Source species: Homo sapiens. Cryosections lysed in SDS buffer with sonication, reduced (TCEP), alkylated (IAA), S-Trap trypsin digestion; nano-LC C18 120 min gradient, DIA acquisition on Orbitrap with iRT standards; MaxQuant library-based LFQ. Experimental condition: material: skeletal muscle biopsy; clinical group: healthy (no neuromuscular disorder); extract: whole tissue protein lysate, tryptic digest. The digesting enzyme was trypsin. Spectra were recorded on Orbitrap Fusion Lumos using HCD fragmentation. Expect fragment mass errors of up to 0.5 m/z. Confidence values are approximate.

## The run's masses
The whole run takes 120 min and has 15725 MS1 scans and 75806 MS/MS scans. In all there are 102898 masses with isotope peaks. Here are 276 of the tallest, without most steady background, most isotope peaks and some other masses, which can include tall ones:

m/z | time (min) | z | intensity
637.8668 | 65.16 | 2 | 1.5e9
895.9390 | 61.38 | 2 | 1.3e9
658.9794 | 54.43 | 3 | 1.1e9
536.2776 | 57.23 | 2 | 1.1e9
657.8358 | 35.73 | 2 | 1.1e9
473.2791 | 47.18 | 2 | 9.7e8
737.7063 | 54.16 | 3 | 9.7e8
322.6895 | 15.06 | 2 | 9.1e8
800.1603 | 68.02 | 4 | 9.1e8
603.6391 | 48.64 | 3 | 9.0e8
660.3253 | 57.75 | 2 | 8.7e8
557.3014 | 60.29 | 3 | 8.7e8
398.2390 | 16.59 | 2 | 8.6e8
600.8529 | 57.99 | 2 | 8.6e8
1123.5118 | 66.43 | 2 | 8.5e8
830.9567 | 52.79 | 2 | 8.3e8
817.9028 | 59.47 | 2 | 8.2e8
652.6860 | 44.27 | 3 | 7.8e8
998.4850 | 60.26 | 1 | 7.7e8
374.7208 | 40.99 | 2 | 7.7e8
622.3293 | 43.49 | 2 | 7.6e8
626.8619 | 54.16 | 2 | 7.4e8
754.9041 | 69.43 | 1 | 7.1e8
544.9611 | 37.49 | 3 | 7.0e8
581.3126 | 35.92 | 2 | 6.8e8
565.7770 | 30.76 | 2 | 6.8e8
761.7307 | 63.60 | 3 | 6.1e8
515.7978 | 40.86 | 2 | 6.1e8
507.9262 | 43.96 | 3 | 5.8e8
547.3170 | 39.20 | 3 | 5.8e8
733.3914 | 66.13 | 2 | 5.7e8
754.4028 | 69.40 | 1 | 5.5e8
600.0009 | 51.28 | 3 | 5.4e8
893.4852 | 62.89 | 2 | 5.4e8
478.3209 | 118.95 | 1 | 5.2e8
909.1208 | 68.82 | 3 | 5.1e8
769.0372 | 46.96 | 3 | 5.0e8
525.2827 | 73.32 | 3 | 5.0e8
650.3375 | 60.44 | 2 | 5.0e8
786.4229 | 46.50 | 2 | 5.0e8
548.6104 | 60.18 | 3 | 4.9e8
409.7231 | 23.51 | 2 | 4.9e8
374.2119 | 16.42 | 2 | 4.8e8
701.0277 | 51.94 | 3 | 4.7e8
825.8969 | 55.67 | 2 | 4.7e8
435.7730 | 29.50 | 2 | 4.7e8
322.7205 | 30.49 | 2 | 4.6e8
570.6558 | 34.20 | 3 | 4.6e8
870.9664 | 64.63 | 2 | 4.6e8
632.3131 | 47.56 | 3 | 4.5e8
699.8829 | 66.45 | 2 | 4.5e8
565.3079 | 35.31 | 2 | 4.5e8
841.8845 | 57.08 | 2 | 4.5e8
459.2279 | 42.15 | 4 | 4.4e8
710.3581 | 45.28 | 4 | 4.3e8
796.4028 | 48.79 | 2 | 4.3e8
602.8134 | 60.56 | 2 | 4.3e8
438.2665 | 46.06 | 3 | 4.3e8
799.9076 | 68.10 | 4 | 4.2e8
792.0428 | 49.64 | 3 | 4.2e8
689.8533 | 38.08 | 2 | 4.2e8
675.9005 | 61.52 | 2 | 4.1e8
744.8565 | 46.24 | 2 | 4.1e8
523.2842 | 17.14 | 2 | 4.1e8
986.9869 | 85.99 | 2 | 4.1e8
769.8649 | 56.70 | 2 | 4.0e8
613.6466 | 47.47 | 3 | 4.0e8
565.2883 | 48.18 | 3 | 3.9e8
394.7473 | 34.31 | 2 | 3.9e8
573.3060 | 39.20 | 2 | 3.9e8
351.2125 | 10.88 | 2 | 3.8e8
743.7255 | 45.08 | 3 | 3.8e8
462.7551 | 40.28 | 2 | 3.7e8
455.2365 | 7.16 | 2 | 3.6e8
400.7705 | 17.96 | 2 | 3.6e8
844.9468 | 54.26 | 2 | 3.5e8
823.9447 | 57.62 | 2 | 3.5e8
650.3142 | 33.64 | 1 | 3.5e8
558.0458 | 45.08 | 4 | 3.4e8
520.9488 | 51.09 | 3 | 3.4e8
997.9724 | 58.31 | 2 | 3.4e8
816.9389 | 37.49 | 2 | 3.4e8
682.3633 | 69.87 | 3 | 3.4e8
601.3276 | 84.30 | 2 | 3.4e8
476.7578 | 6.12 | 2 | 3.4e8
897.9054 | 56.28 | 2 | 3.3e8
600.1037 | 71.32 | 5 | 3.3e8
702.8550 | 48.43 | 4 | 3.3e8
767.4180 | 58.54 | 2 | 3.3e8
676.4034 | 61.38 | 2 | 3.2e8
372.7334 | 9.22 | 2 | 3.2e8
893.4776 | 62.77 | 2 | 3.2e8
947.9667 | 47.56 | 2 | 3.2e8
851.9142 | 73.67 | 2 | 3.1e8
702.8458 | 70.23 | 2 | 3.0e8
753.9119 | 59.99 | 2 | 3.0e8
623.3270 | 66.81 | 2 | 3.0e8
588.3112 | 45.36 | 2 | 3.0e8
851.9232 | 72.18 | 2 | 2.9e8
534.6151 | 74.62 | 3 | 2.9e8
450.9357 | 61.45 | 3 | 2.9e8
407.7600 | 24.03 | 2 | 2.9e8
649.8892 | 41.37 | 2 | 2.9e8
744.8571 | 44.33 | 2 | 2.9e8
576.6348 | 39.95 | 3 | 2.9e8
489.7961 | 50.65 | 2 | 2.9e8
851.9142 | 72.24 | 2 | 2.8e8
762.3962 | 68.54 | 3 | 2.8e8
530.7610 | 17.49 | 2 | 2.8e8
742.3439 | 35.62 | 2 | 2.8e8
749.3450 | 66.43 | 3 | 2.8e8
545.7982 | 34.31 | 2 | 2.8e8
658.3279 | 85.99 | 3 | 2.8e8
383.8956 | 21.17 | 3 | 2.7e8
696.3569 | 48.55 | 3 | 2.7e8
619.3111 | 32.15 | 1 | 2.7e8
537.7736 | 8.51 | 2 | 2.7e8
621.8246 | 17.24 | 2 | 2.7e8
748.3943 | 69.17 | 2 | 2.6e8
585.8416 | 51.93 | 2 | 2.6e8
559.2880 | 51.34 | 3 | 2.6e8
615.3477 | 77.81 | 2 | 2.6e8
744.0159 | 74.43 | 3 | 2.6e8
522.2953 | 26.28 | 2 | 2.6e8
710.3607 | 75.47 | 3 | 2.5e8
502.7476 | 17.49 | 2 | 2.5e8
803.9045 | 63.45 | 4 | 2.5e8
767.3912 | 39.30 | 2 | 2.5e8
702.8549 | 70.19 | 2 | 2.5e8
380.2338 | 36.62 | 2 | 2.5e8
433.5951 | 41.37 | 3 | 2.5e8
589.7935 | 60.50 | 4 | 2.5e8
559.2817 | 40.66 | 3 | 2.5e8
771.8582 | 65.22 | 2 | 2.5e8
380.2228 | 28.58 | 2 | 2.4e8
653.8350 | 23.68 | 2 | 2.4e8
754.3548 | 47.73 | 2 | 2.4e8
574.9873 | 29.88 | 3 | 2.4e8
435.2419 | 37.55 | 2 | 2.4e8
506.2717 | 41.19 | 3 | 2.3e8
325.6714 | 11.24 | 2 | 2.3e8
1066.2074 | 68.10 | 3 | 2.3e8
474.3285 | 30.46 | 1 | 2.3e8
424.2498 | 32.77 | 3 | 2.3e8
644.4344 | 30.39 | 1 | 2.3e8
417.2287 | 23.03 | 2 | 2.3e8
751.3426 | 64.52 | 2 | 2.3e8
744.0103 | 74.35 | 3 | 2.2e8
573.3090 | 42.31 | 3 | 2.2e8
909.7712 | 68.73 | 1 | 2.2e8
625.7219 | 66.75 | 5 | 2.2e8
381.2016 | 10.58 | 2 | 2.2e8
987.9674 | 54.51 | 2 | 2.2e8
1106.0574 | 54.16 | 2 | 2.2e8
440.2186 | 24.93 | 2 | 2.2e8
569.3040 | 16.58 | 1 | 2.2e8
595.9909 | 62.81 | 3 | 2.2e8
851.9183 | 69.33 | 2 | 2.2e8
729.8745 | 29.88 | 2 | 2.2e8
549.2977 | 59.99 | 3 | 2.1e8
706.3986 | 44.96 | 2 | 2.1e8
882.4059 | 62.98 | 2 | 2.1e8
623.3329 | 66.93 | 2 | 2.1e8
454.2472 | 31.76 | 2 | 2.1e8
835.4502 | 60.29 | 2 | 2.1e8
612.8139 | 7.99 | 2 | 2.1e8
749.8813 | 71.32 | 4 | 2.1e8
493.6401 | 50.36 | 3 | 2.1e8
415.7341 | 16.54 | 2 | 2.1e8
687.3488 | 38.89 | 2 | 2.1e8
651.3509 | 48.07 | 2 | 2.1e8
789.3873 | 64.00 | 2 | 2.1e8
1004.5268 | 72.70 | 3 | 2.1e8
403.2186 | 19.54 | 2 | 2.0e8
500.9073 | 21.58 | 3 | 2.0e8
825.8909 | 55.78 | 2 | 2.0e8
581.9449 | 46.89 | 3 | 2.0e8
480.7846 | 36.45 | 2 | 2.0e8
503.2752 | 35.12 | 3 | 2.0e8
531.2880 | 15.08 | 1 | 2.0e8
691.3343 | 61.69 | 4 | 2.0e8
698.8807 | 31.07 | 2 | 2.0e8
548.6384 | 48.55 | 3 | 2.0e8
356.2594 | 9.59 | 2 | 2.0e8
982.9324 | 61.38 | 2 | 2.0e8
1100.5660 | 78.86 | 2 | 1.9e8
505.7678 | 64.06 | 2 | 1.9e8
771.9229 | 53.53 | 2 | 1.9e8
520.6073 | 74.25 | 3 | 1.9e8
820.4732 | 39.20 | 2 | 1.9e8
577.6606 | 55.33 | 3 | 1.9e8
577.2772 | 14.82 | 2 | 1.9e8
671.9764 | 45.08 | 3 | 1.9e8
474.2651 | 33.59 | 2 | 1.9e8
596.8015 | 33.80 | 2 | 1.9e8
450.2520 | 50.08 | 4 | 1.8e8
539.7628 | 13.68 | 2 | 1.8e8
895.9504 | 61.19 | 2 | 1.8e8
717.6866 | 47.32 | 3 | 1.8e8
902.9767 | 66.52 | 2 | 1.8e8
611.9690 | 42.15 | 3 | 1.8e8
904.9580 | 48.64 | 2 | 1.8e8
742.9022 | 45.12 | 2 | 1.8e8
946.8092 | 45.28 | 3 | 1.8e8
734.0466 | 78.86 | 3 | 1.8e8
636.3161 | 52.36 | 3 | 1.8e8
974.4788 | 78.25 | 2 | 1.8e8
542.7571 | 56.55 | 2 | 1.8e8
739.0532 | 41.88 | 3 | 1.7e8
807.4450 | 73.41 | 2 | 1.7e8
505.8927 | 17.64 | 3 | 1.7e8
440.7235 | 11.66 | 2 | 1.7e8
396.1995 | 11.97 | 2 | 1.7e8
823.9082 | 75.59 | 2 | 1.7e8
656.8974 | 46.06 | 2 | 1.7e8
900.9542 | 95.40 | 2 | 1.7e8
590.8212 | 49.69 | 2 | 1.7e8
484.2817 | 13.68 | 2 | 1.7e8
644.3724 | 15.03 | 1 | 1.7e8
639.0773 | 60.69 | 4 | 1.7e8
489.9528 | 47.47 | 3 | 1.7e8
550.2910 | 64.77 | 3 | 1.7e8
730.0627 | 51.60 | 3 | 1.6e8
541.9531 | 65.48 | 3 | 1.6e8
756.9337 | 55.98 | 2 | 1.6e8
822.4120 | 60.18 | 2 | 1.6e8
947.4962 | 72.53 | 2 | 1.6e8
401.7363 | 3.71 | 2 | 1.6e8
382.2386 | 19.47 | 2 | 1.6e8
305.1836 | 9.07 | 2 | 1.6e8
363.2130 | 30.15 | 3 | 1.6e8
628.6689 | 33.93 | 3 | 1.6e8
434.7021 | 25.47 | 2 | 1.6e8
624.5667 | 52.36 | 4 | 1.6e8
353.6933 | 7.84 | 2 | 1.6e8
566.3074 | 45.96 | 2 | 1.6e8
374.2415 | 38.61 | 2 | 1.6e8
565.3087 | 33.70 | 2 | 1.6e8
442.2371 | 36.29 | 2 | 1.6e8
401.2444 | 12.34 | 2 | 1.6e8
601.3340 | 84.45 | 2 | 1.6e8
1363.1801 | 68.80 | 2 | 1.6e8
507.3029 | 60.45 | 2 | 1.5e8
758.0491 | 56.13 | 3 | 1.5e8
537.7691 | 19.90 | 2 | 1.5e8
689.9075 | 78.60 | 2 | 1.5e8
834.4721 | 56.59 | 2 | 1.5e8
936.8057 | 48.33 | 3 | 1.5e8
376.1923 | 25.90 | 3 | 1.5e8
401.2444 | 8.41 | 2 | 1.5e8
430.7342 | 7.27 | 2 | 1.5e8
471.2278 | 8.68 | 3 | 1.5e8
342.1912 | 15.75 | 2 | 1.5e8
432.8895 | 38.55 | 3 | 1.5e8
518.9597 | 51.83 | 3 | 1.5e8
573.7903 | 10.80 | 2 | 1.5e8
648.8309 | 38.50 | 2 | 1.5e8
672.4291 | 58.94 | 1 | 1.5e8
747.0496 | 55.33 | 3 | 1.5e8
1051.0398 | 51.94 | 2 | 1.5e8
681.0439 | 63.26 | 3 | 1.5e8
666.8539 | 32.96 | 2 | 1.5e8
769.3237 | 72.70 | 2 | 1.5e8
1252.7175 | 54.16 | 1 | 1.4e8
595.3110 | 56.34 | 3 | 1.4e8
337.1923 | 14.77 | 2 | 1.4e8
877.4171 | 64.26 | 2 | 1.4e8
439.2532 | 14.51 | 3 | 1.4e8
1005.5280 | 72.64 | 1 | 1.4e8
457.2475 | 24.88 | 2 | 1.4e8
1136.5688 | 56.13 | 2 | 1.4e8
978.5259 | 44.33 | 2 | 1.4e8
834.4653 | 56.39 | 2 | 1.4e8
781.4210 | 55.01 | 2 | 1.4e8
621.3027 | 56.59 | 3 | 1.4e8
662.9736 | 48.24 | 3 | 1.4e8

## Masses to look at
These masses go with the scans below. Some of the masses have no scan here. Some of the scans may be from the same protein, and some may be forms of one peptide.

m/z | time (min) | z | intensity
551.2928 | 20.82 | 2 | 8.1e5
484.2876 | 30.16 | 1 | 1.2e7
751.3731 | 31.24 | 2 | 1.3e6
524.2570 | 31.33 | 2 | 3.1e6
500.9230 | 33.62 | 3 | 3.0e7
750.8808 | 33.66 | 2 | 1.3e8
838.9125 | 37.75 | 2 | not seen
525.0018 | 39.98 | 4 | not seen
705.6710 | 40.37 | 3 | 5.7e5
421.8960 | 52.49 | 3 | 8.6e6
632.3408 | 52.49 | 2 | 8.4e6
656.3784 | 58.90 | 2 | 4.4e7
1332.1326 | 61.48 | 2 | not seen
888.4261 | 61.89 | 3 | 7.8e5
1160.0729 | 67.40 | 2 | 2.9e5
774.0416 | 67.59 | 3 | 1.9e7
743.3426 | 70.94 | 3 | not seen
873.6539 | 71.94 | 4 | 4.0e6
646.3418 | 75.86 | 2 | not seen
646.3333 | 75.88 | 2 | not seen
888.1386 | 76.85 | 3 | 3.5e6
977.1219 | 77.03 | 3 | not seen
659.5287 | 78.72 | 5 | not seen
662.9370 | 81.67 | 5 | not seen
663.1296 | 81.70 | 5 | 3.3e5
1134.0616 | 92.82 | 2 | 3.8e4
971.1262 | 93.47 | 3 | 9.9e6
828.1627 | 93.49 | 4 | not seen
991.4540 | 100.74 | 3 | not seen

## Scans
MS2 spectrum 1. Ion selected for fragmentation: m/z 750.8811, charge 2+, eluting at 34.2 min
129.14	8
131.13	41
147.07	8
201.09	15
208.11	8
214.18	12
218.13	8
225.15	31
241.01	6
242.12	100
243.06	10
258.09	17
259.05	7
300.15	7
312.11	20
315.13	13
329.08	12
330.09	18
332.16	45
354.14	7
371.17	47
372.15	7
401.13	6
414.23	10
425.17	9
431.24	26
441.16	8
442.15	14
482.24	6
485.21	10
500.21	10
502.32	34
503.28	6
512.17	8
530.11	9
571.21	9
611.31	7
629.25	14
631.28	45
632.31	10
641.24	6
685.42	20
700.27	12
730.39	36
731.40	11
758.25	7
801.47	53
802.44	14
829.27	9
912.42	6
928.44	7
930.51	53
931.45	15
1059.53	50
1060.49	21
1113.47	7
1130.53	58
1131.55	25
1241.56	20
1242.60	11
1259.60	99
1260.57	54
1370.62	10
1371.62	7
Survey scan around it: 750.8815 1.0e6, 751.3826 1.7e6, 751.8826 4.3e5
Top candidate: LQEAEEAVEAVNAK 99%
Ion assignments: 147.07 y1, 218.13 y2, 332.16 y3, 431.24 y4, 502.32 y5, 631.28 y6, 730.39 y7, 801.47 y8, 401.13 y8(2+), 930.51 y9, 1059.53 y10, 1130.53 y11, 1259.60 y12, 242.12 b2, 371.17 b3, 442.15 b4, 571.21 b5, 700.27 b6, 129.14 y1-H2O, 201.09 y2-NH3, 315.13 y3-NH3, 485.21 y5-NH3, 912.42 y9-H2O, 1113.47 y11-NH3, 1241.56 y12-H2O, 1370.62 y13-NH3, 685.42 y13-H2O(2+), 225.15 b2-NH3, 354.14 b3-NH3, 425.17 b4-NH3, 214.18 a2, 414.23 a4 or y4-NH3, 372.15 b3 iso1, 503.28 y5 iso1, 632.31 y6 iso1, 731.40 y7 iso1, 802.44 y8 iso1, 931.45 y9 iso1, 1060.49 y10 iso1, 1131.55 y11 iso1, 1260.57 y12 iso1, 1371.62 y13-NH3 iso1

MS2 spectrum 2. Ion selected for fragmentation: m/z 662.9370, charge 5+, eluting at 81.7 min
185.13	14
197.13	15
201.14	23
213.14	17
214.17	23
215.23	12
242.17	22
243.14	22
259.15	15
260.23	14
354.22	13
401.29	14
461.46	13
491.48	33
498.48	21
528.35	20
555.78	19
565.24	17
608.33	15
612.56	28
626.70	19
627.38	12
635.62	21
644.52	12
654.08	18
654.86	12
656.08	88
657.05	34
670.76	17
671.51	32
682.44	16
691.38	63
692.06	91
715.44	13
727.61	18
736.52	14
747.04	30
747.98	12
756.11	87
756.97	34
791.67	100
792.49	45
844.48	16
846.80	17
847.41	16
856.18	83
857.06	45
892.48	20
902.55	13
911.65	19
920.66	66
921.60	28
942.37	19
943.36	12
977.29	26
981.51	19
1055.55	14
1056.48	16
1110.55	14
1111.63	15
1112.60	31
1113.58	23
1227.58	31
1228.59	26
Top candidate: QLEAEKMELQSALEEAEASLEHEEGKILR 99%
Ion assignments: 401.29 y3, 201.14 y3(2+), 715.44 y6, 844.48 y7, 981.51 y8, 491.48 y8(2+), 1110.55 y9, 555.78 y9(2+), 612.56 y10(2+), 656.08 y11(2+), 691.38 y12(2+), 756.11 y13(2+), 791.67 y14(2+), 856.18 y15(2+), 920.66 y16(2+), 977.29 y17(2+), 1056.48 y19(2+), 242.17 b2, 644.52 b11(2+), 736.52 b13(2+), 354.22 b3-NH3, 942.37 b8-NH3, 214.17 a2, 943.36 b8-NH3 iso1

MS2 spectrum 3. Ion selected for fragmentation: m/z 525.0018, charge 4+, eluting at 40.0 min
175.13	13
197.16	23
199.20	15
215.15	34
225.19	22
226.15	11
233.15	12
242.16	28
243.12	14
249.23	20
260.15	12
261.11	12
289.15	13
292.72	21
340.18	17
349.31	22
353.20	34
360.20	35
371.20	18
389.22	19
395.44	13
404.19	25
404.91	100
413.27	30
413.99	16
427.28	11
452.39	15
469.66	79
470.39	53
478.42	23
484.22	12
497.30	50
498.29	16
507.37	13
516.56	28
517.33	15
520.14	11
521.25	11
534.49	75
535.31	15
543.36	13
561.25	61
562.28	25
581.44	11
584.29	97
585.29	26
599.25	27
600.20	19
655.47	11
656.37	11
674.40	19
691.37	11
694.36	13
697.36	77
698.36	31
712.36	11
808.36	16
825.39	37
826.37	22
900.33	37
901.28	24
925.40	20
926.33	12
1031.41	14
Top candidate: KMEGDLNE[Dehydrated]MEIQLSHANR 70%; alternatively KMEGDLNEME[Dehydrated]IQLSHANR 15%
Ion assignments for the leading candidate: 175.13 y1, 289.15 y2, 360.20 y3, 497.30 y4, 249.23 y4(2+), 584.29 y5, 292.72 y5(2+), 697.36 y6, 349.31 y6(2+), 825.39 y7, 413.27 y7(2+), 534.49 y9(2+), 655.47 y11(2+), 712.36 y12(2+), 260.15 b2, 389.22 b3, 561.25 b5, 674.40 b6, 808.36 y7-NH3, 242.16 b2-H2O, 371.20 b3-H2O, 498.29 y4 iso1, 562.28 b5 iso1, 585.29 y5 iso1, 698.36 y6 iso1

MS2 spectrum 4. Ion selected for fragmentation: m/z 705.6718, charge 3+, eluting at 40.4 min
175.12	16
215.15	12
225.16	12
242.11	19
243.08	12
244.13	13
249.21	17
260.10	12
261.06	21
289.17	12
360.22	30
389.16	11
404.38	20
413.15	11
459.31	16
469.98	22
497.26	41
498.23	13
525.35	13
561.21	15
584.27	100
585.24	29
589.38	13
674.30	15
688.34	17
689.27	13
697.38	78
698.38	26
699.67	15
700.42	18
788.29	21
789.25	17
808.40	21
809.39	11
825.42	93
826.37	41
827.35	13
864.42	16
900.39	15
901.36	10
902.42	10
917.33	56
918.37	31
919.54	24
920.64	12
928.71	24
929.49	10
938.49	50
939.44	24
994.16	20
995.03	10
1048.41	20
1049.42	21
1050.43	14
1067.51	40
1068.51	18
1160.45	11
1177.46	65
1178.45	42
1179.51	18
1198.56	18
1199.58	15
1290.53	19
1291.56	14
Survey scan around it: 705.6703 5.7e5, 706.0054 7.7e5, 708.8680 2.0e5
Top candidate: KMEGDLNEMEIQLSHANR 99%
Ion assignments: 175.12 y1, 289.17 y2, 360.22 y3, 497.26 y4, 249.21 y4(2+), 584.27 y5, 697.38 y6, 825.42 y7, 413.15 y7(2+), 938.49 y8, 469.98 y8(2+), 1067.51 y9, 1198.56 y10, 928.71 y16(2+), 994.16 y17(2+), 260.10 b2, 389.16 b3, 561.21 b5, 674.30 b6, 788.29 b7, 917.33 b8, 459.31 b8(2+), 1048.41 b9, 1177.46 b10, 589.38 b10(2+), 1290.53 b11, 808.40 y7-NH3, 242.11 b2-H2O, 900.39 b8-NH3, 699.67 p-H2O(3+), 498.23 y4 iso1, 585.24 y5 iso1, 698.38 y6 iso1, 809.39 y7-NH3 iso1, 826.37 y7 iso1, 901.36 b8-NH3 iso1, 918.37 b8 iso1, 939.44 y8 iso1, 1068.51 y9 iso1, 1178.45 b10 iso1, 1199.58 y10 iso1, 1291.56 b11 iso1

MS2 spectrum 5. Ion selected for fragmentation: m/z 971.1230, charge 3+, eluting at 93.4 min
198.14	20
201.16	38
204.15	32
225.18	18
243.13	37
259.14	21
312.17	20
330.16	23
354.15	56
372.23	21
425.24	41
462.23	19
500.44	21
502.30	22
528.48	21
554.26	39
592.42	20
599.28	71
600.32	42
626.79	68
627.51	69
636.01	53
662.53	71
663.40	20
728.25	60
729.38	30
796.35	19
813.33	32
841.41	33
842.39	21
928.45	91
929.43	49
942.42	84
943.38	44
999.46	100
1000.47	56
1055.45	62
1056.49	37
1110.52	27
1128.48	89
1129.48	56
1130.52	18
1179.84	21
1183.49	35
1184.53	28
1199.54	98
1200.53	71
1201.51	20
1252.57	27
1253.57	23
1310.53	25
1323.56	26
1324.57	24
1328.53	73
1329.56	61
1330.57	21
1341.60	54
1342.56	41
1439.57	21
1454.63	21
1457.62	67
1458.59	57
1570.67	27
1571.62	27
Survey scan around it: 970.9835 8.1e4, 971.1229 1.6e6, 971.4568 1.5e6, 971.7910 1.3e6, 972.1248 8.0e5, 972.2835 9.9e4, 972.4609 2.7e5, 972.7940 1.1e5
Top candidate: [Gln->pyro-Glu]-QLEAEKMELQSALEEAEASLEHEEGK 99%
Ion assignments: 204.15 y2, 462.23 y4, 599.28 y5, 728.25 y6, 841.41 y7, 928.45 y8, 999.46 y9, 500.44 y9(2+), 1128.48 y10, 1199.54 y11, 1328.53 y12, 1457.62 y13, 1570.67 y14, 1179.84 y21(2+), 225.18 b2, 354.15 b3, 425.24 b4, 554.26 b5, 813.33 b7, 942.42 b8, 1055.45 b9, 528.48 b9(2+), 1183.49 b10, 592.42 b10(2+), 636.01 b11(2+), 1341.60 b12, 1454.63 b13, 1110.52 y10-H2O, 1310.53 y12-H2O, 1439.57 y13-H2O, 796.35 b7-NH3, 1252.57 b11-H2O, 1323.56 b12-H2O, 842.39 y7 iso1, 929.43 y8 iso1, 943.38 b8 iso1, 1000.47 y9 iso1, 1056.49 b9 iso1, 1129.48 y10 iso1, 1184.53 b10 iso1, 1200.53 y11 iso1, 1329.56 y12 iso1, 1342.56 b12 iso1, 1458.59 y13 iso1, 1571.62 y14 iso1

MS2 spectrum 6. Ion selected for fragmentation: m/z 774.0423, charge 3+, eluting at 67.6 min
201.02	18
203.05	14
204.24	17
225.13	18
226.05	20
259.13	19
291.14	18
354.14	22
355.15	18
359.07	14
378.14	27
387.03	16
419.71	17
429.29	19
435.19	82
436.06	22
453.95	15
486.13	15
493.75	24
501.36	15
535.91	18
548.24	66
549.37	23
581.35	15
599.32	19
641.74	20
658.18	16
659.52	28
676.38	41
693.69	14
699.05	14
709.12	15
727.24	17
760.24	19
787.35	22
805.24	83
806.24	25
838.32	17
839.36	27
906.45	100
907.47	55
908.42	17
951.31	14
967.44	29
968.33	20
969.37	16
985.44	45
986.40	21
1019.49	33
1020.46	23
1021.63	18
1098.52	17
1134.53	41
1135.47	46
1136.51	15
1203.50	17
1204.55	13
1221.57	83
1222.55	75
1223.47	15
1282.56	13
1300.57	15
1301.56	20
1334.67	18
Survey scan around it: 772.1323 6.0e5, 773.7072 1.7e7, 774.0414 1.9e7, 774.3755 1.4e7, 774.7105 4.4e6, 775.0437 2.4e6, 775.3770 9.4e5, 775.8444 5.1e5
Top candidate: ENKNLQEEISDLTEQLGSSGK as its M+1 isotope 60%; alternatively ENKNLQ[Deamidated]EEISDLTEQLGSSGK 10%
Ion assignments for the leading candidate: 204.24 y2, 291.14 y3, 378.14 y4, 435.19 y5, 548.24 y6, 676.38 y7, 805.24 y8, 906.45 y9, 453.95 y9(2+), 1019.49 y10, 1134.53 y11, 1221.57 y12, 1334.67 y13, 486.13 b4, 599.32 b5, 727.24 b6, 985.44 b8, 1098.52 b9, 1300.57 b11, 787.35 y8-H2O, 501.36 y10-H2O(2+), 226.05 b2-H2O, 354.14 b3-H2O, 581.35 b5-H2O, 838.32 b7-H2O, 839.36 b7-NH3, 967.44 b8-H2O, 1282.56 b11-H2O, 641.74 b11-H2O(2+), 436.06 y5 iso1, 549.37 y6 iso1, 806.24 y8 iso1, 907.47 y9 iso1, 968.33 b8-H2O iso1, 986.40 b8 iso1, 1020.46 y10 iso1, 1222.55 y12 iso1

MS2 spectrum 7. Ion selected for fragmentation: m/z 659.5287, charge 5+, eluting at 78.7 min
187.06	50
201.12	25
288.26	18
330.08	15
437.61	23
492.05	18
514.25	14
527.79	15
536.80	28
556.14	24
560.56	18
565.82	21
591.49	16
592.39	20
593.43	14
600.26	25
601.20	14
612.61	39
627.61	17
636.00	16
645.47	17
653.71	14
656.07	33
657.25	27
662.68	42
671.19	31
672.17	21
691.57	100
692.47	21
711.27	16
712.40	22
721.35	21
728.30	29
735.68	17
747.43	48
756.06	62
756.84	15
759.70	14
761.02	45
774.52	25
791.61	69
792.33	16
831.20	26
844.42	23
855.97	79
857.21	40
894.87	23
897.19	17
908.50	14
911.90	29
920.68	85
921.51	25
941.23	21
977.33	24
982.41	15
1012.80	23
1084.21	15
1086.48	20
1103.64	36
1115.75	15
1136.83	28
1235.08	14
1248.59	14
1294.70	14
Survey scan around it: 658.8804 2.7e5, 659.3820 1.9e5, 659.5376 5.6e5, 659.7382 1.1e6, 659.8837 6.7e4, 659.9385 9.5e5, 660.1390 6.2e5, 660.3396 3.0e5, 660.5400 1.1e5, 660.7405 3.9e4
Compared with scan 2, this peptide measures about 17.04 Da lighter. Shared peaks include scan 2's y7, y10(2+), y12(2+), y13(2+), y14(2+), y15(2+), y16(2+) and y17(2+). Shifted by that mass, divided by the ion's charge: that scan's b11(2+) to 636.00.
Top candidate: QLEAEKMELQ[Ammonia-loss]SALEEAEASLEHEEGKILR 55%; alternatively Q[Ammonia-loss]LEAEKMELQSALEEAEASLEHEEGKILR 15%
Ion assignments for the leading candidate: 288.26 y2, 201.12 y3(2+), 844.42 y7, 612.61 y10(2+), 691.57 y12(2+), 756.06 y13(2+), 791.61 y14(2+), 855.97 y15(2+), 920.68 y16(2+), 977.33 y17(2+), 1012.80 y18(2+), 536.80 b9(2+), 592.39 b10(2+), 636.00 b11(2+), 671.19 b12(2+), 792.33 b14(2+)

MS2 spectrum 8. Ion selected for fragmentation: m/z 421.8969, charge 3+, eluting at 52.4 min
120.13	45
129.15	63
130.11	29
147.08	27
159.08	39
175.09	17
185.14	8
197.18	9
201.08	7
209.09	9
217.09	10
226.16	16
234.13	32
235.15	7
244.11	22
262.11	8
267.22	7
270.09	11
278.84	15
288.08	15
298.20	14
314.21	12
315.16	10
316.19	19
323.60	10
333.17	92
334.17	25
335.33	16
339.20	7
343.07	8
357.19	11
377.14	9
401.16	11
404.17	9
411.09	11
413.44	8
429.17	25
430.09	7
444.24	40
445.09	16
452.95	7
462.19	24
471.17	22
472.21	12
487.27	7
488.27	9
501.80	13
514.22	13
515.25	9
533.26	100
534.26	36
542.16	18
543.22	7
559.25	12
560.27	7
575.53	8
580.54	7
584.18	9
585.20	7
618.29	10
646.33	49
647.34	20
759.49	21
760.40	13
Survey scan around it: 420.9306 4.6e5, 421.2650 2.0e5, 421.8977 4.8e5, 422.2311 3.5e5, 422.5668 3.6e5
Top candidate: NFDKILAEWK 99%
Ion assignments: 147.08 y1, 333.17 y2, 462.19 y3, 533.26 y4, 267.22 y4(2+), 646.33 y5, 323.60 y5(2+), 759.49 y6, 444.24 y7(2+), 501.80 y8(2+), 575.53 y9(2+), 262.11 b2, 377.14 b3, 618.29 b5, 559.25 b9(2+), 129.15 y1-H2O, 316.19 y2-NH3, 244.11 b2-H2O, 487.27 b4-H2O, 357.19 b6-H2O(2+), 234.13 a2, 120.13 F immonium, 159.08 W immonium, 534.26 y4 iso1, 647.34 y5 iso1

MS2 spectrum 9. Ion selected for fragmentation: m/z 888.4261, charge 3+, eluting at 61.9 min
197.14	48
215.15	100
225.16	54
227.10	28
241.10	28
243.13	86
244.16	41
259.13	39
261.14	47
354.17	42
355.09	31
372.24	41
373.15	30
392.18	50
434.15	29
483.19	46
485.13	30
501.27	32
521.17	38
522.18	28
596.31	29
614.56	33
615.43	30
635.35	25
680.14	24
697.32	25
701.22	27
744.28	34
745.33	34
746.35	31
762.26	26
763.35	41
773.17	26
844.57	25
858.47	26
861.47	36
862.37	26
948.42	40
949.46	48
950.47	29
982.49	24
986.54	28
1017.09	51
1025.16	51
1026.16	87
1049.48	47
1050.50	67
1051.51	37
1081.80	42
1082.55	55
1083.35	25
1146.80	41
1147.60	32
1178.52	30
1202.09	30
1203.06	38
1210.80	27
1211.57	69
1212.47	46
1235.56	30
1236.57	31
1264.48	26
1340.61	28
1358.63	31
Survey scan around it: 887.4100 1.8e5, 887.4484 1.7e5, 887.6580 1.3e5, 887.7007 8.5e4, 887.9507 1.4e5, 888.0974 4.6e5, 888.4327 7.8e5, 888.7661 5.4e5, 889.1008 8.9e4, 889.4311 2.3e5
Top candidate: ELEEISERLEEAGGATSVQ[Deamidated]IEMNK 30%
Ion assignments: 261.14 y2, 392.18 y3, 521.17 y4, 763.35 y6, 862.37 y7, 949.46 y8, 1050.50 y9, 1178.52 y11, 1235.56 y12, 1146.80 y21(2+), 243.13 b2, 372.24 b3, 501.27 b4, 701.22 b6, 986.54 b8, 1202.09 b22(2+), 225.16 b2-H2O, 354.17 b3-H2O, 483.19 b4-H2O, 596.31 b5-H2O, 1340.61 b11-NH3, 215.15 a2, 1211.57 y22(2+) or b10-NH3, 950.47 y8 iso1, 1051.51 y9 iso1

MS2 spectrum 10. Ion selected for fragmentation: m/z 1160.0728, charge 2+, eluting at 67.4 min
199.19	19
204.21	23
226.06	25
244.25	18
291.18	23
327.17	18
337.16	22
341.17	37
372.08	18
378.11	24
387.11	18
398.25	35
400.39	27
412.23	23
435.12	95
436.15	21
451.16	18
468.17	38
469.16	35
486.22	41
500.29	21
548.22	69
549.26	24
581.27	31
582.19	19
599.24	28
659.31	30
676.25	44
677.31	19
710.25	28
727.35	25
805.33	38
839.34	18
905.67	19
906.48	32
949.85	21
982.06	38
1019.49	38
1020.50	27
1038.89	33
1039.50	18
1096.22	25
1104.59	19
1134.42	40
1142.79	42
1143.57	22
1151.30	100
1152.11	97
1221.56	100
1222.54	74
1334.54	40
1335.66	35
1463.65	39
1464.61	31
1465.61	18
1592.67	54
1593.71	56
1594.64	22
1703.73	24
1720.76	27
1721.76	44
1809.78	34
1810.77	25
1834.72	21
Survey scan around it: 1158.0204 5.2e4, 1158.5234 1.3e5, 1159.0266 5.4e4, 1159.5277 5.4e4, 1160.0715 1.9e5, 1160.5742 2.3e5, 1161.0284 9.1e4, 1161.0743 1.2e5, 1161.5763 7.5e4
Top candidate: ENKNLQEEISDLTEQLGSSGK 99%
Ion assignments: 204.21 y2, 291.18 y3, 378.11 y4, 435.12 y5, 548.22 y6, 676.25 y7, 805.33 y8, 906.48 y9, 1019.49 y10, 1134.42 y11, 1221.56 y12, 1334.54 y13, 1463.65 y14, 1592.67 y15, 1720.76 y16, 1038.89 y19(2+), 372.08 b3, 486.22 b4, 599.24 b5, 727.35 b6, 1703.73 y16-NH3, 226.06 b2-H2O, 468.17 b4-H2O, 581.27 b5-H2O, 710.25 b6-NH3, 839.34 b7-NH3, 1151.30 p-H2O(2+), 436.15 y5 iso1, 549.26 y6 iso1, 677.31 y7 iso1, 1020.50 y10 iso1, 1222.54 y12 iso1, 1335.66 y13 iso1, 1464.61 y14 iso1, 1593.71 y15 iso1

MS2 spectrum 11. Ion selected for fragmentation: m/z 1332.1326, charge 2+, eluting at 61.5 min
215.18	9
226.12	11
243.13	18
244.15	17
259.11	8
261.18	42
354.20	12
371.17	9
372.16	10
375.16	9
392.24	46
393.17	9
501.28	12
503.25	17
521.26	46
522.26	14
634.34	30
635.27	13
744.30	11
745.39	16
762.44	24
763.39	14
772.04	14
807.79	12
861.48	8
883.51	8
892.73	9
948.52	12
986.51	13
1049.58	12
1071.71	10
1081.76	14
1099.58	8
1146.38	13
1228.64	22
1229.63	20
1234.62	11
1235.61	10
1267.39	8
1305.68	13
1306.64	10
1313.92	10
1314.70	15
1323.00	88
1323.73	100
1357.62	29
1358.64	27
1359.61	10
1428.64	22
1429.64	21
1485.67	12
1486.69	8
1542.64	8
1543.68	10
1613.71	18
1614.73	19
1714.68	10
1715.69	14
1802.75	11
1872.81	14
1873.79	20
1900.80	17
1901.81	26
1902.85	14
Top candidate: ELEEISERLEEAGGATSVQIEMNK as its M+1 isotope 50%
Ion assignments: 261.18 y2, 392.24 y3, 521.26 y4, 634.34 y5, 762.44 y6, 861.48 y7, 948.52 y8, 1049.58 y9, 1234.62 y12, 1305.68 y13, 1081.76 y20(2+), 1267.39 y23(2+), 243.13 b2, 372.16 b3, 501.28 b4, 986.51 b8, 1099.58 b9, 1228.64 b10, 1357.62 b11, 1428.64 b12, 1485.67 b13, 1542.64 b14, 772.04 b14(2+), 1613.71 b15, 1900.80 b18, 375.16 y3-NH3, 503.25 y4-H2O, 744.30 y6-H2O, 745.39 y6-NH3, 226.12 b2-NH3, 354.20 b3-H2O, 215.18 a2, 1071.71 b20(2+) or a9, 1323.00 p-H2O(2+), 393.17 y3 iso1, 522.26 y4 iso1, 635.27 y5 iso1, 763.39 y6 iso1, 1229.63 b10 iso1, 1235.61 y12 iso1, 1306.64 y13 iso1, 1358.64 b11 iso1, 1429.64 b12 iso1, 1486.69 b13 iso1, 1614.73 b15 iso1

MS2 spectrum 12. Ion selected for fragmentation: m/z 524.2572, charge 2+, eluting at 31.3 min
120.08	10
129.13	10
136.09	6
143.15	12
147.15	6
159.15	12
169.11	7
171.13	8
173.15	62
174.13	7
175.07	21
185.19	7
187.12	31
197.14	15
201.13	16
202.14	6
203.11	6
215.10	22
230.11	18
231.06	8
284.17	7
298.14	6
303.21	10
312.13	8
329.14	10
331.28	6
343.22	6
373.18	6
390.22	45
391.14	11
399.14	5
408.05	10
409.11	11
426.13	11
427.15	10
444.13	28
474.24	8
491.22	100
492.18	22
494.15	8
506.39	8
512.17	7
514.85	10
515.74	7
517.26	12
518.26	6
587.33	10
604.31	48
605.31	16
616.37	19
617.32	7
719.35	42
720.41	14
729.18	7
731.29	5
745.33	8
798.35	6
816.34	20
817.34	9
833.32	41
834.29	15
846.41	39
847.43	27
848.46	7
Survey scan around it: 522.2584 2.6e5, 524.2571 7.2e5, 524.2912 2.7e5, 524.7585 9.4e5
Top candidate: [Formyl]-SVNDLTSQR 70%; alternatively S[Formyl]VNDLTSQR 15%
Ion assignments for the leading candidate: 175.07 y1, 303.21 y2, 390.22 y3, 491.22 y4, 604.31 y5, 719.35 y6, 833.32 y7, 215.10 b2, 329.14 b3, 444.13 b4, 745.33 b7, 373.18 y3-NH3, 474.24 y4-NH3, 587.33 y5-NH3, 816.34 y7-NH3, 197.14 b2-H2O, 312.13 b3-NH3, 426.13 b4-H2O, 187.12 a2, 391.14 y3 iso1, 492.18 y4 iso1, 605.31 y5 iso1, 720.41 y6 iso1, 817.34 y7-NH3 iso1, 834.29 y7 iso1

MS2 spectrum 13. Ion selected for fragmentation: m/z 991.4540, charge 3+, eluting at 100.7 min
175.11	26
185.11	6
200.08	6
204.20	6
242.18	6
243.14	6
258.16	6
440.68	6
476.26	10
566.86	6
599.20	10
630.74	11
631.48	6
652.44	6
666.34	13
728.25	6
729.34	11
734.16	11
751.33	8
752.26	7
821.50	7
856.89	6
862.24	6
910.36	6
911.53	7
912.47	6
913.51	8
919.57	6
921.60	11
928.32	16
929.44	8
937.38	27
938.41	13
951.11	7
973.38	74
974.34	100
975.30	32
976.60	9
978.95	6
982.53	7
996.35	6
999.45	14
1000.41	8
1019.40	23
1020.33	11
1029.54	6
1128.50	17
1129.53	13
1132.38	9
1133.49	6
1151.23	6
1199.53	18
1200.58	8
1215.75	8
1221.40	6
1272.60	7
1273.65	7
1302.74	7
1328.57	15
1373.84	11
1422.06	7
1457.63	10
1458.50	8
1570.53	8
Top candidate: QLEAEKM[Oxidation]ELQS[Formyl]ALEEAEASLEHEEGK 40%; alternatively [Formyl]-QLEAEKM[Oxidation]ELQSALEEAEASLEHEEGK 25%; alternatively QLEAEK[Formyl]M[Oxidation]ELQSALEEAEASLEHEEGK 25%
Ion assignments for the leading candidate: 204.20 y2, 599.20 y5, 728.25 y6, 928.32 y8, 999.45 y9, 1128.50 y10, 1199.53 y11, 1328.57 y12, 1457.63 y13, 729.34 y13(2+), 821.50 y15(2+), 242.18 b2, 666.34 b11(2+), 910.36 y8-H2O, 929.44 y8 iso1, 1000.41 y9 iso1, 1129.53 y10 iso1, 1200.58 y11 iso1, 1458.50 y13 iso1

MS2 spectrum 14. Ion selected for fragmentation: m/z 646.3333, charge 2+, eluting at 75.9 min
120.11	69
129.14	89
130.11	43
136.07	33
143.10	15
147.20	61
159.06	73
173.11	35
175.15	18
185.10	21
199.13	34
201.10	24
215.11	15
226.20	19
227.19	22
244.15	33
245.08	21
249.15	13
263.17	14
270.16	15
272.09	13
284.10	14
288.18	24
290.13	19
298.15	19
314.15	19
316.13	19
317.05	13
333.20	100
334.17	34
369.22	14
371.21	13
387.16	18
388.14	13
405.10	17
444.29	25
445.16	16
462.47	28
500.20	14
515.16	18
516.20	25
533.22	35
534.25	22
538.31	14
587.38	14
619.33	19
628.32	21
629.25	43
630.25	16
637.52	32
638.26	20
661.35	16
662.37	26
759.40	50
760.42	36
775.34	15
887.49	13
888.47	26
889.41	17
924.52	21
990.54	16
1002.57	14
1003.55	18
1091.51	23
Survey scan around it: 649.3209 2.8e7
Relative to scan 8, this peptide measures about 27.98 Da heavier. The peaks in common include that scan's y1, y2 and y6. Shifted by that mass: that scan's b2 to 290.13, b3 to 405.10.
Top candidate: [Formyl]-NFDKILAEWK 80%
Ion assignments: 147.20 y1, 333.20 y2, 759.40 y6, 887.49 y7, 1002.57 y8, 143.10 b1, 290.13 b2, 405.10 b3, 129.14 y1-H2O, 316.13 y2-NH3, 272.09 b2-H2O, 387.16 b3-H2O, 444.29 y7(2+) or y3-H2O, 515.16 b4-H2O or y4-H2O, 516.20 b4-NH3 or y4-NH3, 533.22 y4 or b4, 628.32 b5-H2O or y5-H2O, 637.52 p-H2O(2+), 120.11 F immonium, 159.06 W immonium

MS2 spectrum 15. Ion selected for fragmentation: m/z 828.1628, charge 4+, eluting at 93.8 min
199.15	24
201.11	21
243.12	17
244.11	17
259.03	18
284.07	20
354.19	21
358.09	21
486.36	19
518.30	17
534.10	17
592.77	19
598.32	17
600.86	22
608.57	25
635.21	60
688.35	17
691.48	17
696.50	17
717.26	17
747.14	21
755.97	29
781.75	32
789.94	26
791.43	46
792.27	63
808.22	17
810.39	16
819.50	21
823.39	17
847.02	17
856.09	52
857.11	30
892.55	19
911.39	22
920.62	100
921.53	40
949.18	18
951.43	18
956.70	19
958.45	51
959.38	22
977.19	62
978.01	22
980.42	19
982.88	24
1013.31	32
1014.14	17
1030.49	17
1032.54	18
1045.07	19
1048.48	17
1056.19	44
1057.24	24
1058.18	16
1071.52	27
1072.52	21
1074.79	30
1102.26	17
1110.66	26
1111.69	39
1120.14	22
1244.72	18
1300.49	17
Relative to scan 2, the neutral mass is about 1.03 Da lighter. Recurring here: scan 2's y9, y12(2+), y13(2+), y14(2+), y15(2+), y16(2+), y17(2+) and y19(2+).
Top candidate: [Gln->pyro-Glu]-QLEAEKM[Oxidation]ELQSALEEAEASLEHEEGKILR 90%
Ion assignments: 1110.66 y9, 691.48 y12(2+), 755.97 y13(2+), 791.43 y14(2+), 856.09 y15(2+), 920.62 y16(2+), 977.19 y17(2+), 1056.19 y19(2+), 1120.14 y20(2+), 354.19 b3, 958.45 b8, 1071.52 b9, 959.38 b8 iso1, 1072.52 b9 iso1

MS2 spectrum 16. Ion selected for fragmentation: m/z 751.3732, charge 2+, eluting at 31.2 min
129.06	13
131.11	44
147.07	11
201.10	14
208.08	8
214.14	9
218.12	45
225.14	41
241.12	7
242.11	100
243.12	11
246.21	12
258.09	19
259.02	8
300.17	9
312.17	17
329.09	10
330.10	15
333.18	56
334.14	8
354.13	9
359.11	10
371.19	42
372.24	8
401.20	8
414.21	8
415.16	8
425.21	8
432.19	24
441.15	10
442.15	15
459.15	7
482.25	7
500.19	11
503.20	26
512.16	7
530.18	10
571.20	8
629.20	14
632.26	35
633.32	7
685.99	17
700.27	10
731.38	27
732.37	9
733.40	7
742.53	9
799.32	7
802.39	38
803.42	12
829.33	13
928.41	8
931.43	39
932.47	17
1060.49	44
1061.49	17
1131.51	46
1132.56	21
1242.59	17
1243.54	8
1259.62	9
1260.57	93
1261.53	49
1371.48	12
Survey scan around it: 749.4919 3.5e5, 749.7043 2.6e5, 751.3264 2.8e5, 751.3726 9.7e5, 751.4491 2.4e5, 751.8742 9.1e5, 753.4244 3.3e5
Relative to scan 1, this peptide measures about 0.98 Da heavier. The peaks in common include scan 1's b2, b3, b4, b5, b6, y1 and y2.
Top candidate: LQEAEEAVEAVN[Deamidated]AK 99%
Ion assignments: 147.07 y1, 218.12 y2, 333.18 y3, 432.19 y4, 503.20 y5, 632.26 y6, 731.38 y7, 802.39 y8, 931.43 y9, 1060.49 y10, 1131.51 y11, 1260.57 y12, 242.11 b2, 371.19 b3, 442.15 b4, 571.20 b5, 700.27 b6, 129.06 y1-H2O, 201.10 y2-NH3, 1242.59 y12-H2O, 225.14 b2-NH3, 354.13 b3-NH3, 425.21 b4-NH3, 214.14 a2, 414.21 a4 or y4-H2O, 742.53 p-H2O(2+), 372.24 b3 iso1, 633.32 y6 iso1, 732.37 y7 iso1, 803.42 y8 iso1, 932.47 y9 iso1, 1061.49 y10 iso1, 1132.56 y11 iso1, 1261.53 y12 iso1

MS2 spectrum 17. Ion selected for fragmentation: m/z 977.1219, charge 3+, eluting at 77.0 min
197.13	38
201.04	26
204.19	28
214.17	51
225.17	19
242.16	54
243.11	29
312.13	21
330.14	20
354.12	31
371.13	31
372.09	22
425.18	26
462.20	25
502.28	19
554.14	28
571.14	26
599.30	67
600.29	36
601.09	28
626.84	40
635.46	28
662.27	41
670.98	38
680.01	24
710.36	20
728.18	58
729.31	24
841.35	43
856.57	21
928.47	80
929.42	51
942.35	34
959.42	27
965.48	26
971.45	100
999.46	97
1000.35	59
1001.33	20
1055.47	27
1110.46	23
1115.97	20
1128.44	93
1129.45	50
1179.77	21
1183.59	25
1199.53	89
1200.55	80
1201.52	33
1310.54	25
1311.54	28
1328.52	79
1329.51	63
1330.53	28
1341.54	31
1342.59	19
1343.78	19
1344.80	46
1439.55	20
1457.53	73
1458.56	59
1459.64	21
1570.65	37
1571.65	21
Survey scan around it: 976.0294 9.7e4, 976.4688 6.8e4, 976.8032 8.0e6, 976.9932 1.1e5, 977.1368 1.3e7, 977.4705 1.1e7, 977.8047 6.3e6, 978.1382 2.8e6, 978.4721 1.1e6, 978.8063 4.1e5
Compared with scan 5, this peptide measures about 18.00 Da heavier. The peaks in common include that scan's y7, y8, y9, y10, y11, y12, y13 and y14.
Top candidate: QLEAEKMELQ[Deamidated]SALEEAEASLEHEEGK 95%
Ion assignments: 204.19 y2, 462.20 y4, 599.30 y5, 728.18 y6, 841.35 y7, 928.47 y8, 999.46 y9, 1128.44 y10, 1199.53 y11, 1328.52 y12, 1457.53 y13, 1570.65 y14, 1115.97 y20(2+), 1344.80 y24(2+), 242.16 b2, 371.13 b3, 571.14 b5, 959.42 b8, 1110.46 y10-H2O, 1310.54 y12-H2O, 1311.54 y12-NH3, 1439.55 y13-H2O, 225.17 b2-NH3, 354.12 b3-NH3, 425.18 b4-NH3, 554.14 b5-NH3, 942.35 b8-NH3, 1055.47 b9-NH3, 1183.59 b10-H2O, 1341.54 b12-H2O, 214.17 a2, 971.45 p-H2O(3+), 1000.35 y9 iso1, 1129.45 y10 iso1, 1200.55 y11 iso1, 1329.51 y12 iso1, 1458.56 y13 iso1, 1571.65 y14 iso1

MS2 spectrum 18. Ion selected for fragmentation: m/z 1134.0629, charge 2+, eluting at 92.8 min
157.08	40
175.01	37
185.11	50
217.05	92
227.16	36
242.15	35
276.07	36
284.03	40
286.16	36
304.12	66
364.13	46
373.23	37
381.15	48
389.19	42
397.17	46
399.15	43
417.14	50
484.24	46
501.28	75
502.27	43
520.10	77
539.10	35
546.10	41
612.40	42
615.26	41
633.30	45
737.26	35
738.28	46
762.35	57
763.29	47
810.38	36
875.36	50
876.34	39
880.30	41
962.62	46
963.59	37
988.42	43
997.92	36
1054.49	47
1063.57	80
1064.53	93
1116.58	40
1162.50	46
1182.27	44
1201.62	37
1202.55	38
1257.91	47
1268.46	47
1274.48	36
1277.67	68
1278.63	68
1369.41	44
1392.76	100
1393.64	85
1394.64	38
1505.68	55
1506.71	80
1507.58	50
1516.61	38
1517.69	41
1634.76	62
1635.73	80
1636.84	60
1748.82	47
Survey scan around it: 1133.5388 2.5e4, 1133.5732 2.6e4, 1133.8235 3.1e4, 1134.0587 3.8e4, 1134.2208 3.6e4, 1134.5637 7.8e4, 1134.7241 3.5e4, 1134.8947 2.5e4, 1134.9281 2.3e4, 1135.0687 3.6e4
Top candidate: SEFK[Formyl]LELDDVTSNMEQIIK 80%; alternatively [Formyl]-SEFKLELDDVTSNMEQIIK 10%
Ion assignments for the leading candidate: 373.23 y3, 501.28 y4, 1063.57 y9, 1162.50 y10, 1277.67 y11, 1505.68 y13, 1634.76 y14, 217.05 b2, 364.13 b3, 520.10 b4, 633.30 b5, 762.35 b6, 1506.71 b13, 242.15 y2-H2O, 615.26 b5-H2O, 875.36 y7 or b7, 1392.76 y12 or b12, 1278.63 y11 iso1, 1507.58 b13 iso1

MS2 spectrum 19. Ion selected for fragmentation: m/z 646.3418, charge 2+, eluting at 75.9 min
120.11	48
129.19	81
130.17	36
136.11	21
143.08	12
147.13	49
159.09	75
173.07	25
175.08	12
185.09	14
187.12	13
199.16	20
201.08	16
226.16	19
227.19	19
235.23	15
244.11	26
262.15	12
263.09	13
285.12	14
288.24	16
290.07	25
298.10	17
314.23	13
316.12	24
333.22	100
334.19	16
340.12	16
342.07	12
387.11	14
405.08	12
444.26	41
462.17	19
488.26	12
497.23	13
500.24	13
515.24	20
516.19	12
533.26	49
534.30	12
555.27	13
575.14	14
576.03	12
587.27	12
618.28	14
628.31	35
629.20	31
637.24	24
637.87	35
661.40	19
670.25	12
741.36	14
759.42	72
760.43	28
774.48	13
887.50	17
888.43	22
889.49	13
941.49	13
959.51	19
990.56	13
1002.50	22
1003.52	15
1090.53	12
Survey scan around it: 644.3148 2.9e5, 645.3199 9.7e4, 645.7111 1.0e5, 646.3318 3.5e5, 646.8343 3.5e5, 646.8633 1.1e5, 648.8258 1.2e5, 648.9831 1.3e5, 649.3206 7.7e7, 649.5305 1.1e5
Against scan 8, this peptide measures about 28.00 Da heavier. Recurring here: that scan's y1, y2, y3 and y6. Shifted by that mass: scan 8's b2 to 290.07, b3 to 405.08.
Top candidate: [Formyl]-NFDKILAEWK 90%
Ion assignments: 147.13 y1, 333.22 y2, 462.17 y3, 759.42 y6, 887.50 y7, 1002.50 y8, 143.08 b1, 290.07 b2, 405.08 b3, 959.51 b8, 129.19 y1-H2O, 387.11 b3-H2O, 628.31 b5-H2O, 741.36 b6-H2O, 941.49 b8-H2O, 262.15 a2, 444.26 y7(2+) or y3-H2O, 515.24 b4-H2O or y4-H2O, 533.26 y4 or b4, 637.24 p-H2O(2+), 120.11 F immonium, 159.09 W immonium, 760.43 y6 iso1, 1003.52 y8 iso1

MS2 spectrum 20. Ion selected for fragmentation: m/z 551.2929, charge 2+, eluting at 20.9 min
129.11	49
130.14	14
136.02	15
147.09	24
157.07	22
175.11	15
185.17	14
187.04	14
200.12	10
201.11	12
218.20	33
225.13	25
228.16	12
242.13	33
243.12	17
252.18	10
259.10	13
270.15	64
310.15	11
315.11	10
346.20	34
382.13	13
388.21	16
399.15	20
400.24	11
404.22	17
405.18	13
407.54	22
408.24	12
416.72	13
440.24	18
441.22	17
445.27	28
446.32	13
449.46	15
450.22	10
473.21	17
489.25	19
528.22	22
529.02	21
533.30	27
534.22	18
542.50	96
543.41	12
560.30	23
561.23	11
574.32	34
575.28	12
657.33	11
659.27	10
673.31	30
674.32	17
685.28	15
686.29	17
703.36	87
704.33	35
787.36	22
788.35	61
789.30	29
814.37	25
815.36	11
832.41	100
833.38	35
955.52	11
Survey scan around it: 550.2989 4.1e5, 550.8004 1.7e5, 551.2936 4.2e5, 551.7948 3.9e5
Top candidate: [Formyl]-QLEEEVKAK 90%
Ion assignments: 147.09 y1, 218.20 y2, 346.20 y3, 445.27 y4, 574.32 y5, 703.36 y6, 832.41 y7, 416.72 y7(2+), 473.21 y8(2+), 157.07 b1, 270.15 b2, 399.15 b3, 528.22 b4, 657.33 b5, 955.52 b8, 200.12 y2-H2O, 201.11 y2-NH3, 814.37 y7-H2O, 252.18 b2-H2O, 382.13 b3-NH3, 242.13 a2, 129.11 a1 or y1-H2O, 542.50 p-H2O(2+), 575.28 y5 iso1, 704.33 y6 iso1, 833.38 y7 iso1

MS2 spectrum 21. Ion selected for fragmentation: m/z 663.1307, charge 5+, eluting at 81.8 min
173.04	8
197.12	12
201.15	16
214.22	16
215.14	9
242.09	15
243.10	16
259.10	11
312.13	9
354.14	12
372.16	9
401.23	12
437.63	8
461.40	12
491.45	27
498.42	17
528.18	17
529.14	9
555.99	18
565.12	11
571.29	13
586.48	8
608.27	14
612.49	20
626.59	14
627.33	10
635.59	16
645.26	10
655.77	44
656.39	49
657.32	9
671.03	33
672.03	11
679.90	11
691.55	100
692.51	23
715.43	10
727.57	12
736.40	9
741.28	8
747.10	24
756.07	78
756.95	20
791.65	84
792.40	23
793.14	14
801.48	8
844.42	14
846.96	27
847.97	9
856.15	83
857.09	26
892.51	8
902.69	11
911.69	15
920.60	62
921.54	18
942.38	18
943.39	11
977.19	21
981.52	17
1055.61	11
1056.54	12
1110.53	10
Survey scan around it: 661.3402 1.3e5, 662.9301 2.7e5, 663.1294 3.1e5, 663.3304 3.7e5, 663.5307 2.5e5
Relative to scan 2, the neutral mass is about 0.97 Da heavier. The peaks in common include that scan's y10(2+), y11(2+), y12(2+), y13(2+), y14(2+), y15(2+), y16(2+) and y17(2+).
Top candidate: Q[Deamidated]LEAEKMELQSALEEAEASLEHEEGKILR 90%
Ion assignments: 401.23 y3, 201.15 y3(2+), 586.48 y5, 715.43 y6, 844.42 y7, 981.52 y8, 491.45 y8(2+), 1110.53 y9, 555.99 y9(2+), 612.49 y10(2+), 655.77 y11(2+), 691.55 y12(2+), 756.07 y13(2+), 791.65 y14(2+), 856.15 y15(2+), 571.29 y15(3+), 920.60 y16(2+), 977.19 y17(2+), 243.10 b2, 372.16 b3, 801.48 b14(2+), 354.14 b3-H2O, 942.38 b8-H2O, 943.39 b8-H2O iso1

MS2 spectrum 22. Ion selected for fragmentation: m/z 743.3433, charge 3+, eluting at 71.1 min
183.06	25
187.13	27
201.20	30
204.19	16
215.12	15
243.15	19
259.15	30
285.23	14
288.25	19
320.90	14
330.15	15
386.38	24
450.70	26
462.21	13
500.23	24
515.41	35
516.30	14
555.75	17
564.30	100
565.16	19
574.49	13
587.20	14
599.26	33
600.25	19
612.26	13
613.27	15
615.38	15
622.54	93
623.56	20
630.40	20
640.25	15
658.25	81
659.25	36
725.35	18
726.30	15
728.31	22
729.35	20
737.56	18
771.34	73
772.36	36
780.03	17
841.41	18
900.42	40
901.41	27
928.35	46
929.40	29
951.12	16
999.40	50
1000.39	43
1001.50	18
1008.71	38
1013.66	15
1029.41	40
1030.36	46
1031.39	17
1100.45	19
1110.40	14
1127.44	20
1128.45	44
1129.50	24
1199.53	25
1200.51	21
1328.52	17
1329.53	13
Compared with scan 5, the neutral mass is about 683.34 Da lighter. Shared peaks include scan 5's y5, y6, y7, y8, y9, y10, y11 and y12. Moved by the same mass: that scan's b8 to 259.15 (b2 here), b10 to 500.23 (b4 here), b12 to 658.25 (b6 here), b13 to 771.34 (b7 here).
Top candidate: M[Oxidation]E[Dehydrated]LQSALEEAEASLEHEEGK 85%
Ion assignments: 204.19 y2, 462.21 y4, 599.26 y5, 728.31 y6, 841.41 y7, 928.35 y8, 999.40 y9, 1128.45 y10, 1199.53 y11, 1328.52 y12, 259.15 b2, 500.23 b4, 587.20 b5, 658.25 b6, 771.34 b7, 900.42 b8, 1029.41 b9, 515.41 b9(2+), 1100.45 b10, 615.38 b11(2+), 555.75 y10-H2O(2+), 640.25 b6-H2O, 737.56 p-H2O(3+), 659.25 b6 iso1, 772.36 b7 iso1, 901.41 b8 iso1, 929.40 y8 iso1, 1129.50 y10 iso1, 1200.51 y11 iso1, 1329.53 y12 iso1

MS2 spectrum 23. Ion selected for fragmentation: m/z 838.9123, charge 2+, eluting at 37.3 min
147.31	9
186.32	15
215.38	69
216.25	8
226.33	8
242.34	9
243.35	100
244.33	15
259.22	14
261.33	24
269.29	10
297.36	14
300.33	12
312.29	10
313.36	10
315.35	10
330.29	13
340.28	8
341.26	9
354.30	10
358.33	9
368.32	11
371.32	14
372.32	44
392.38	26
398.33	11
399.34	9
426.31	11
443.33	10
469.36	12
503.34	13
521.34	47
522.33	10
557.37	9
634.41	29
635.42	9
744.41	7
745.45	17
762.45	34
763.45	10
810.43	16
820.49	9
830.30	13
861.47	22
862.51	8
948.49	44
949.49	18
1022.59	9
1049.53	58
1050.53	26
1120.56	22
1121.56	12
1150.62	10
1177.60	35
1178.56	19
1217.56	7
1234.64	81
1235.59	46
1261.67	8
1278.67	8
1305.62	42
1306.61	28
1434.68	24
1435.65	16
Top candidate: LEEAGGATSVQIEMNK 99%
Ion assignments: 521.34 y4, 634.41 y5, 762.45 y6, 861.47 y7, 948.49 y8, 1049.53 y9, 1120.56 y10, 1177.60 y11, 1234.64 y12, 1305.62 y13, 1434.68 y14, 243.35 b2, 372.32 b3, 443.33 b4, 557.37 b6, 503.34 y4-H2O, 744.41 y6-H2O, 745.45 y6-NH3, 1217.56 y12-NH3, 354.30 b3-H2O, 522.33 y4 iso1, 635.42 y5 iso1, 763.45 y6 iso1, 862.51 y7 iso1, 949.49 y8 iso1, 1050.53 y9 iso1, 1121.56 y10 iso1, 1178.56 y11 iso1, 1235.59 y12 iso1, 1306.61 y13 iso1, 1435.65 y14 iso1

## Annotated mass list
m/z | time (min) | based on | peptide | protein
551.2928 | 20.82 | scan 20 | [Formyl]-QLEEEVKAK | MYH7
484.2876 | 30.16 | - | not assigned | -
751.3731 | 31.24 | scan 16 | LQEAEEAVEAVN[Deamidated]AK | MYH7
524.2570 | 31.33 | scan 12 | [Formyl]-SVNDLTSQR (site uncertain) | MYH7
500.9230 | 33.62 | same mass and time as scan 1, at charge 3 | LQEAEEAVEAVNAK | MYH7
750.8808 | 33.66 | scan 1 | LQEAEEAVEAVNAK | MYH7
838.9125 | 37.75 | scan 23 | LEEAGGATSVQIEMNK | MYH7 (or a close relative)
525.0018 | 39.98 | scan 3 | KMEGDLNE[Dehydrated]MEIQLSHANR (site uncertain) | MYH7 (or a close relative)
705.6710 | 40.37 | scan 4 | KMEGDLNEMEIQLSHANR | MYH7 (or a close relative)
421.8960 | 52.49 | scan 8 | NFDKILAEWK | MYH7 (or a close relative)
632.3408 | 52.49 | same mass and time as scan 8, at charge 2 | NFDKILAEWK | MYH7 (or a close relative)
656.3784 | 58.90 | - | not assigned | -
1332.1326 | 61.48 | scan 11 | ELEEISERLEEAGGATSVQIEMNK as its M+1 isotope (uncertain) | MYH7 (or a close relative), if the peptide is right
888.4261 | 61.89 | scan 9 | ELEEISERLEEAGGATSVQ[Deamidated]IEMNK (only a guess) | MYH7 (or a close relative), if the peptide is right
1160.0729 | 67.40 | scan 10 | ENKNLQEEISDLTEQLGSSGK | MYH7
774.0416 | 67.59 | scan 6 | ENKNLQEEISDLTEQLGSSGK as its M+1 isotope (uncertain) | MYH7, if the peptide is right
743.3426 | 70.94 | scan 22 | M[Oxidation]E[Dehydrated]LQSALEEAEASLEHEEGK | MYH7
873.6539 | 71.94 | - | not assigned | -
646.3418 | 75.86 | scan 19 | [Formyl]-NFDKILAEWK | MYH7 (or a close relative)
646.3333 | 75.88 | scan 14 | [Formyl]-NFDKILAEWK (uncertain) | MYH7 (or a close relative), if the peptide is right
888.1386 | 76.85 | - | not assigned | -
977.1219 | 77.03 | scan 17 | QLEAEKMELQ[Deamidated]SALEEAEASLEHEEGK | MYH7
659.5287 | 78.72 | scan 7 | QLEAEKMELQ[Ammonia-loss]SALEEAEASLEHEEGKILR (uncertain) | MYH7, if the peptide is right
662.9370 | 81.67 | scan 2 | QLEAEKMELQSALEEAEASLEHEEGKILR | MYH7
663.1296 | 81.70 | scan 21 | Q[Deamidated]LEAEKMELQSALEEAEASLEHEEGKILR | MYH7
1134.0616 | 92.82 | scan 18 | SEFK[Formyl]LELDDVTSNMEQIIK (site uncertain) | MYH7 (or a close relative)
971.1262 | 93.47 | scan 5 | [Gln->pyro-Glu]-QLEAEKMELQSALEEAEASLEHEEGK | MYH7
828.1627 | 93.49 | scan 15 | [Gln->pyro-Glu]-QLEAEKM[Oxidation]ELQSALEEAEASLEHEEGKILR | MYH7
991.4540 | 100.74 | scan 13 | QLEAEKM[Oxidation]ELQS[Formyl]ALEEAEASLEHEEGK (site uncertain) | MYH7

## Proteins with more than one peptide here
- Scans 1, 2, 3, 4, 5, 8, 10, 12, 13, 15, 16, 17, 18, 19, 20, 21, 22 and 23: 11 peptides of Myosin-7 (MYH7, P12883). These scans cover residues 1150-1165, 1222-1240, 1269-1277, 1318-1326, 1397-1410, 1448-1457, 1501-1521, 1532-1560 and 1617-1634 of its 1935 residues. 4 of the peptides could also come from a close relative. Scans 6, 7, 9, 11 and 14 may belong here too.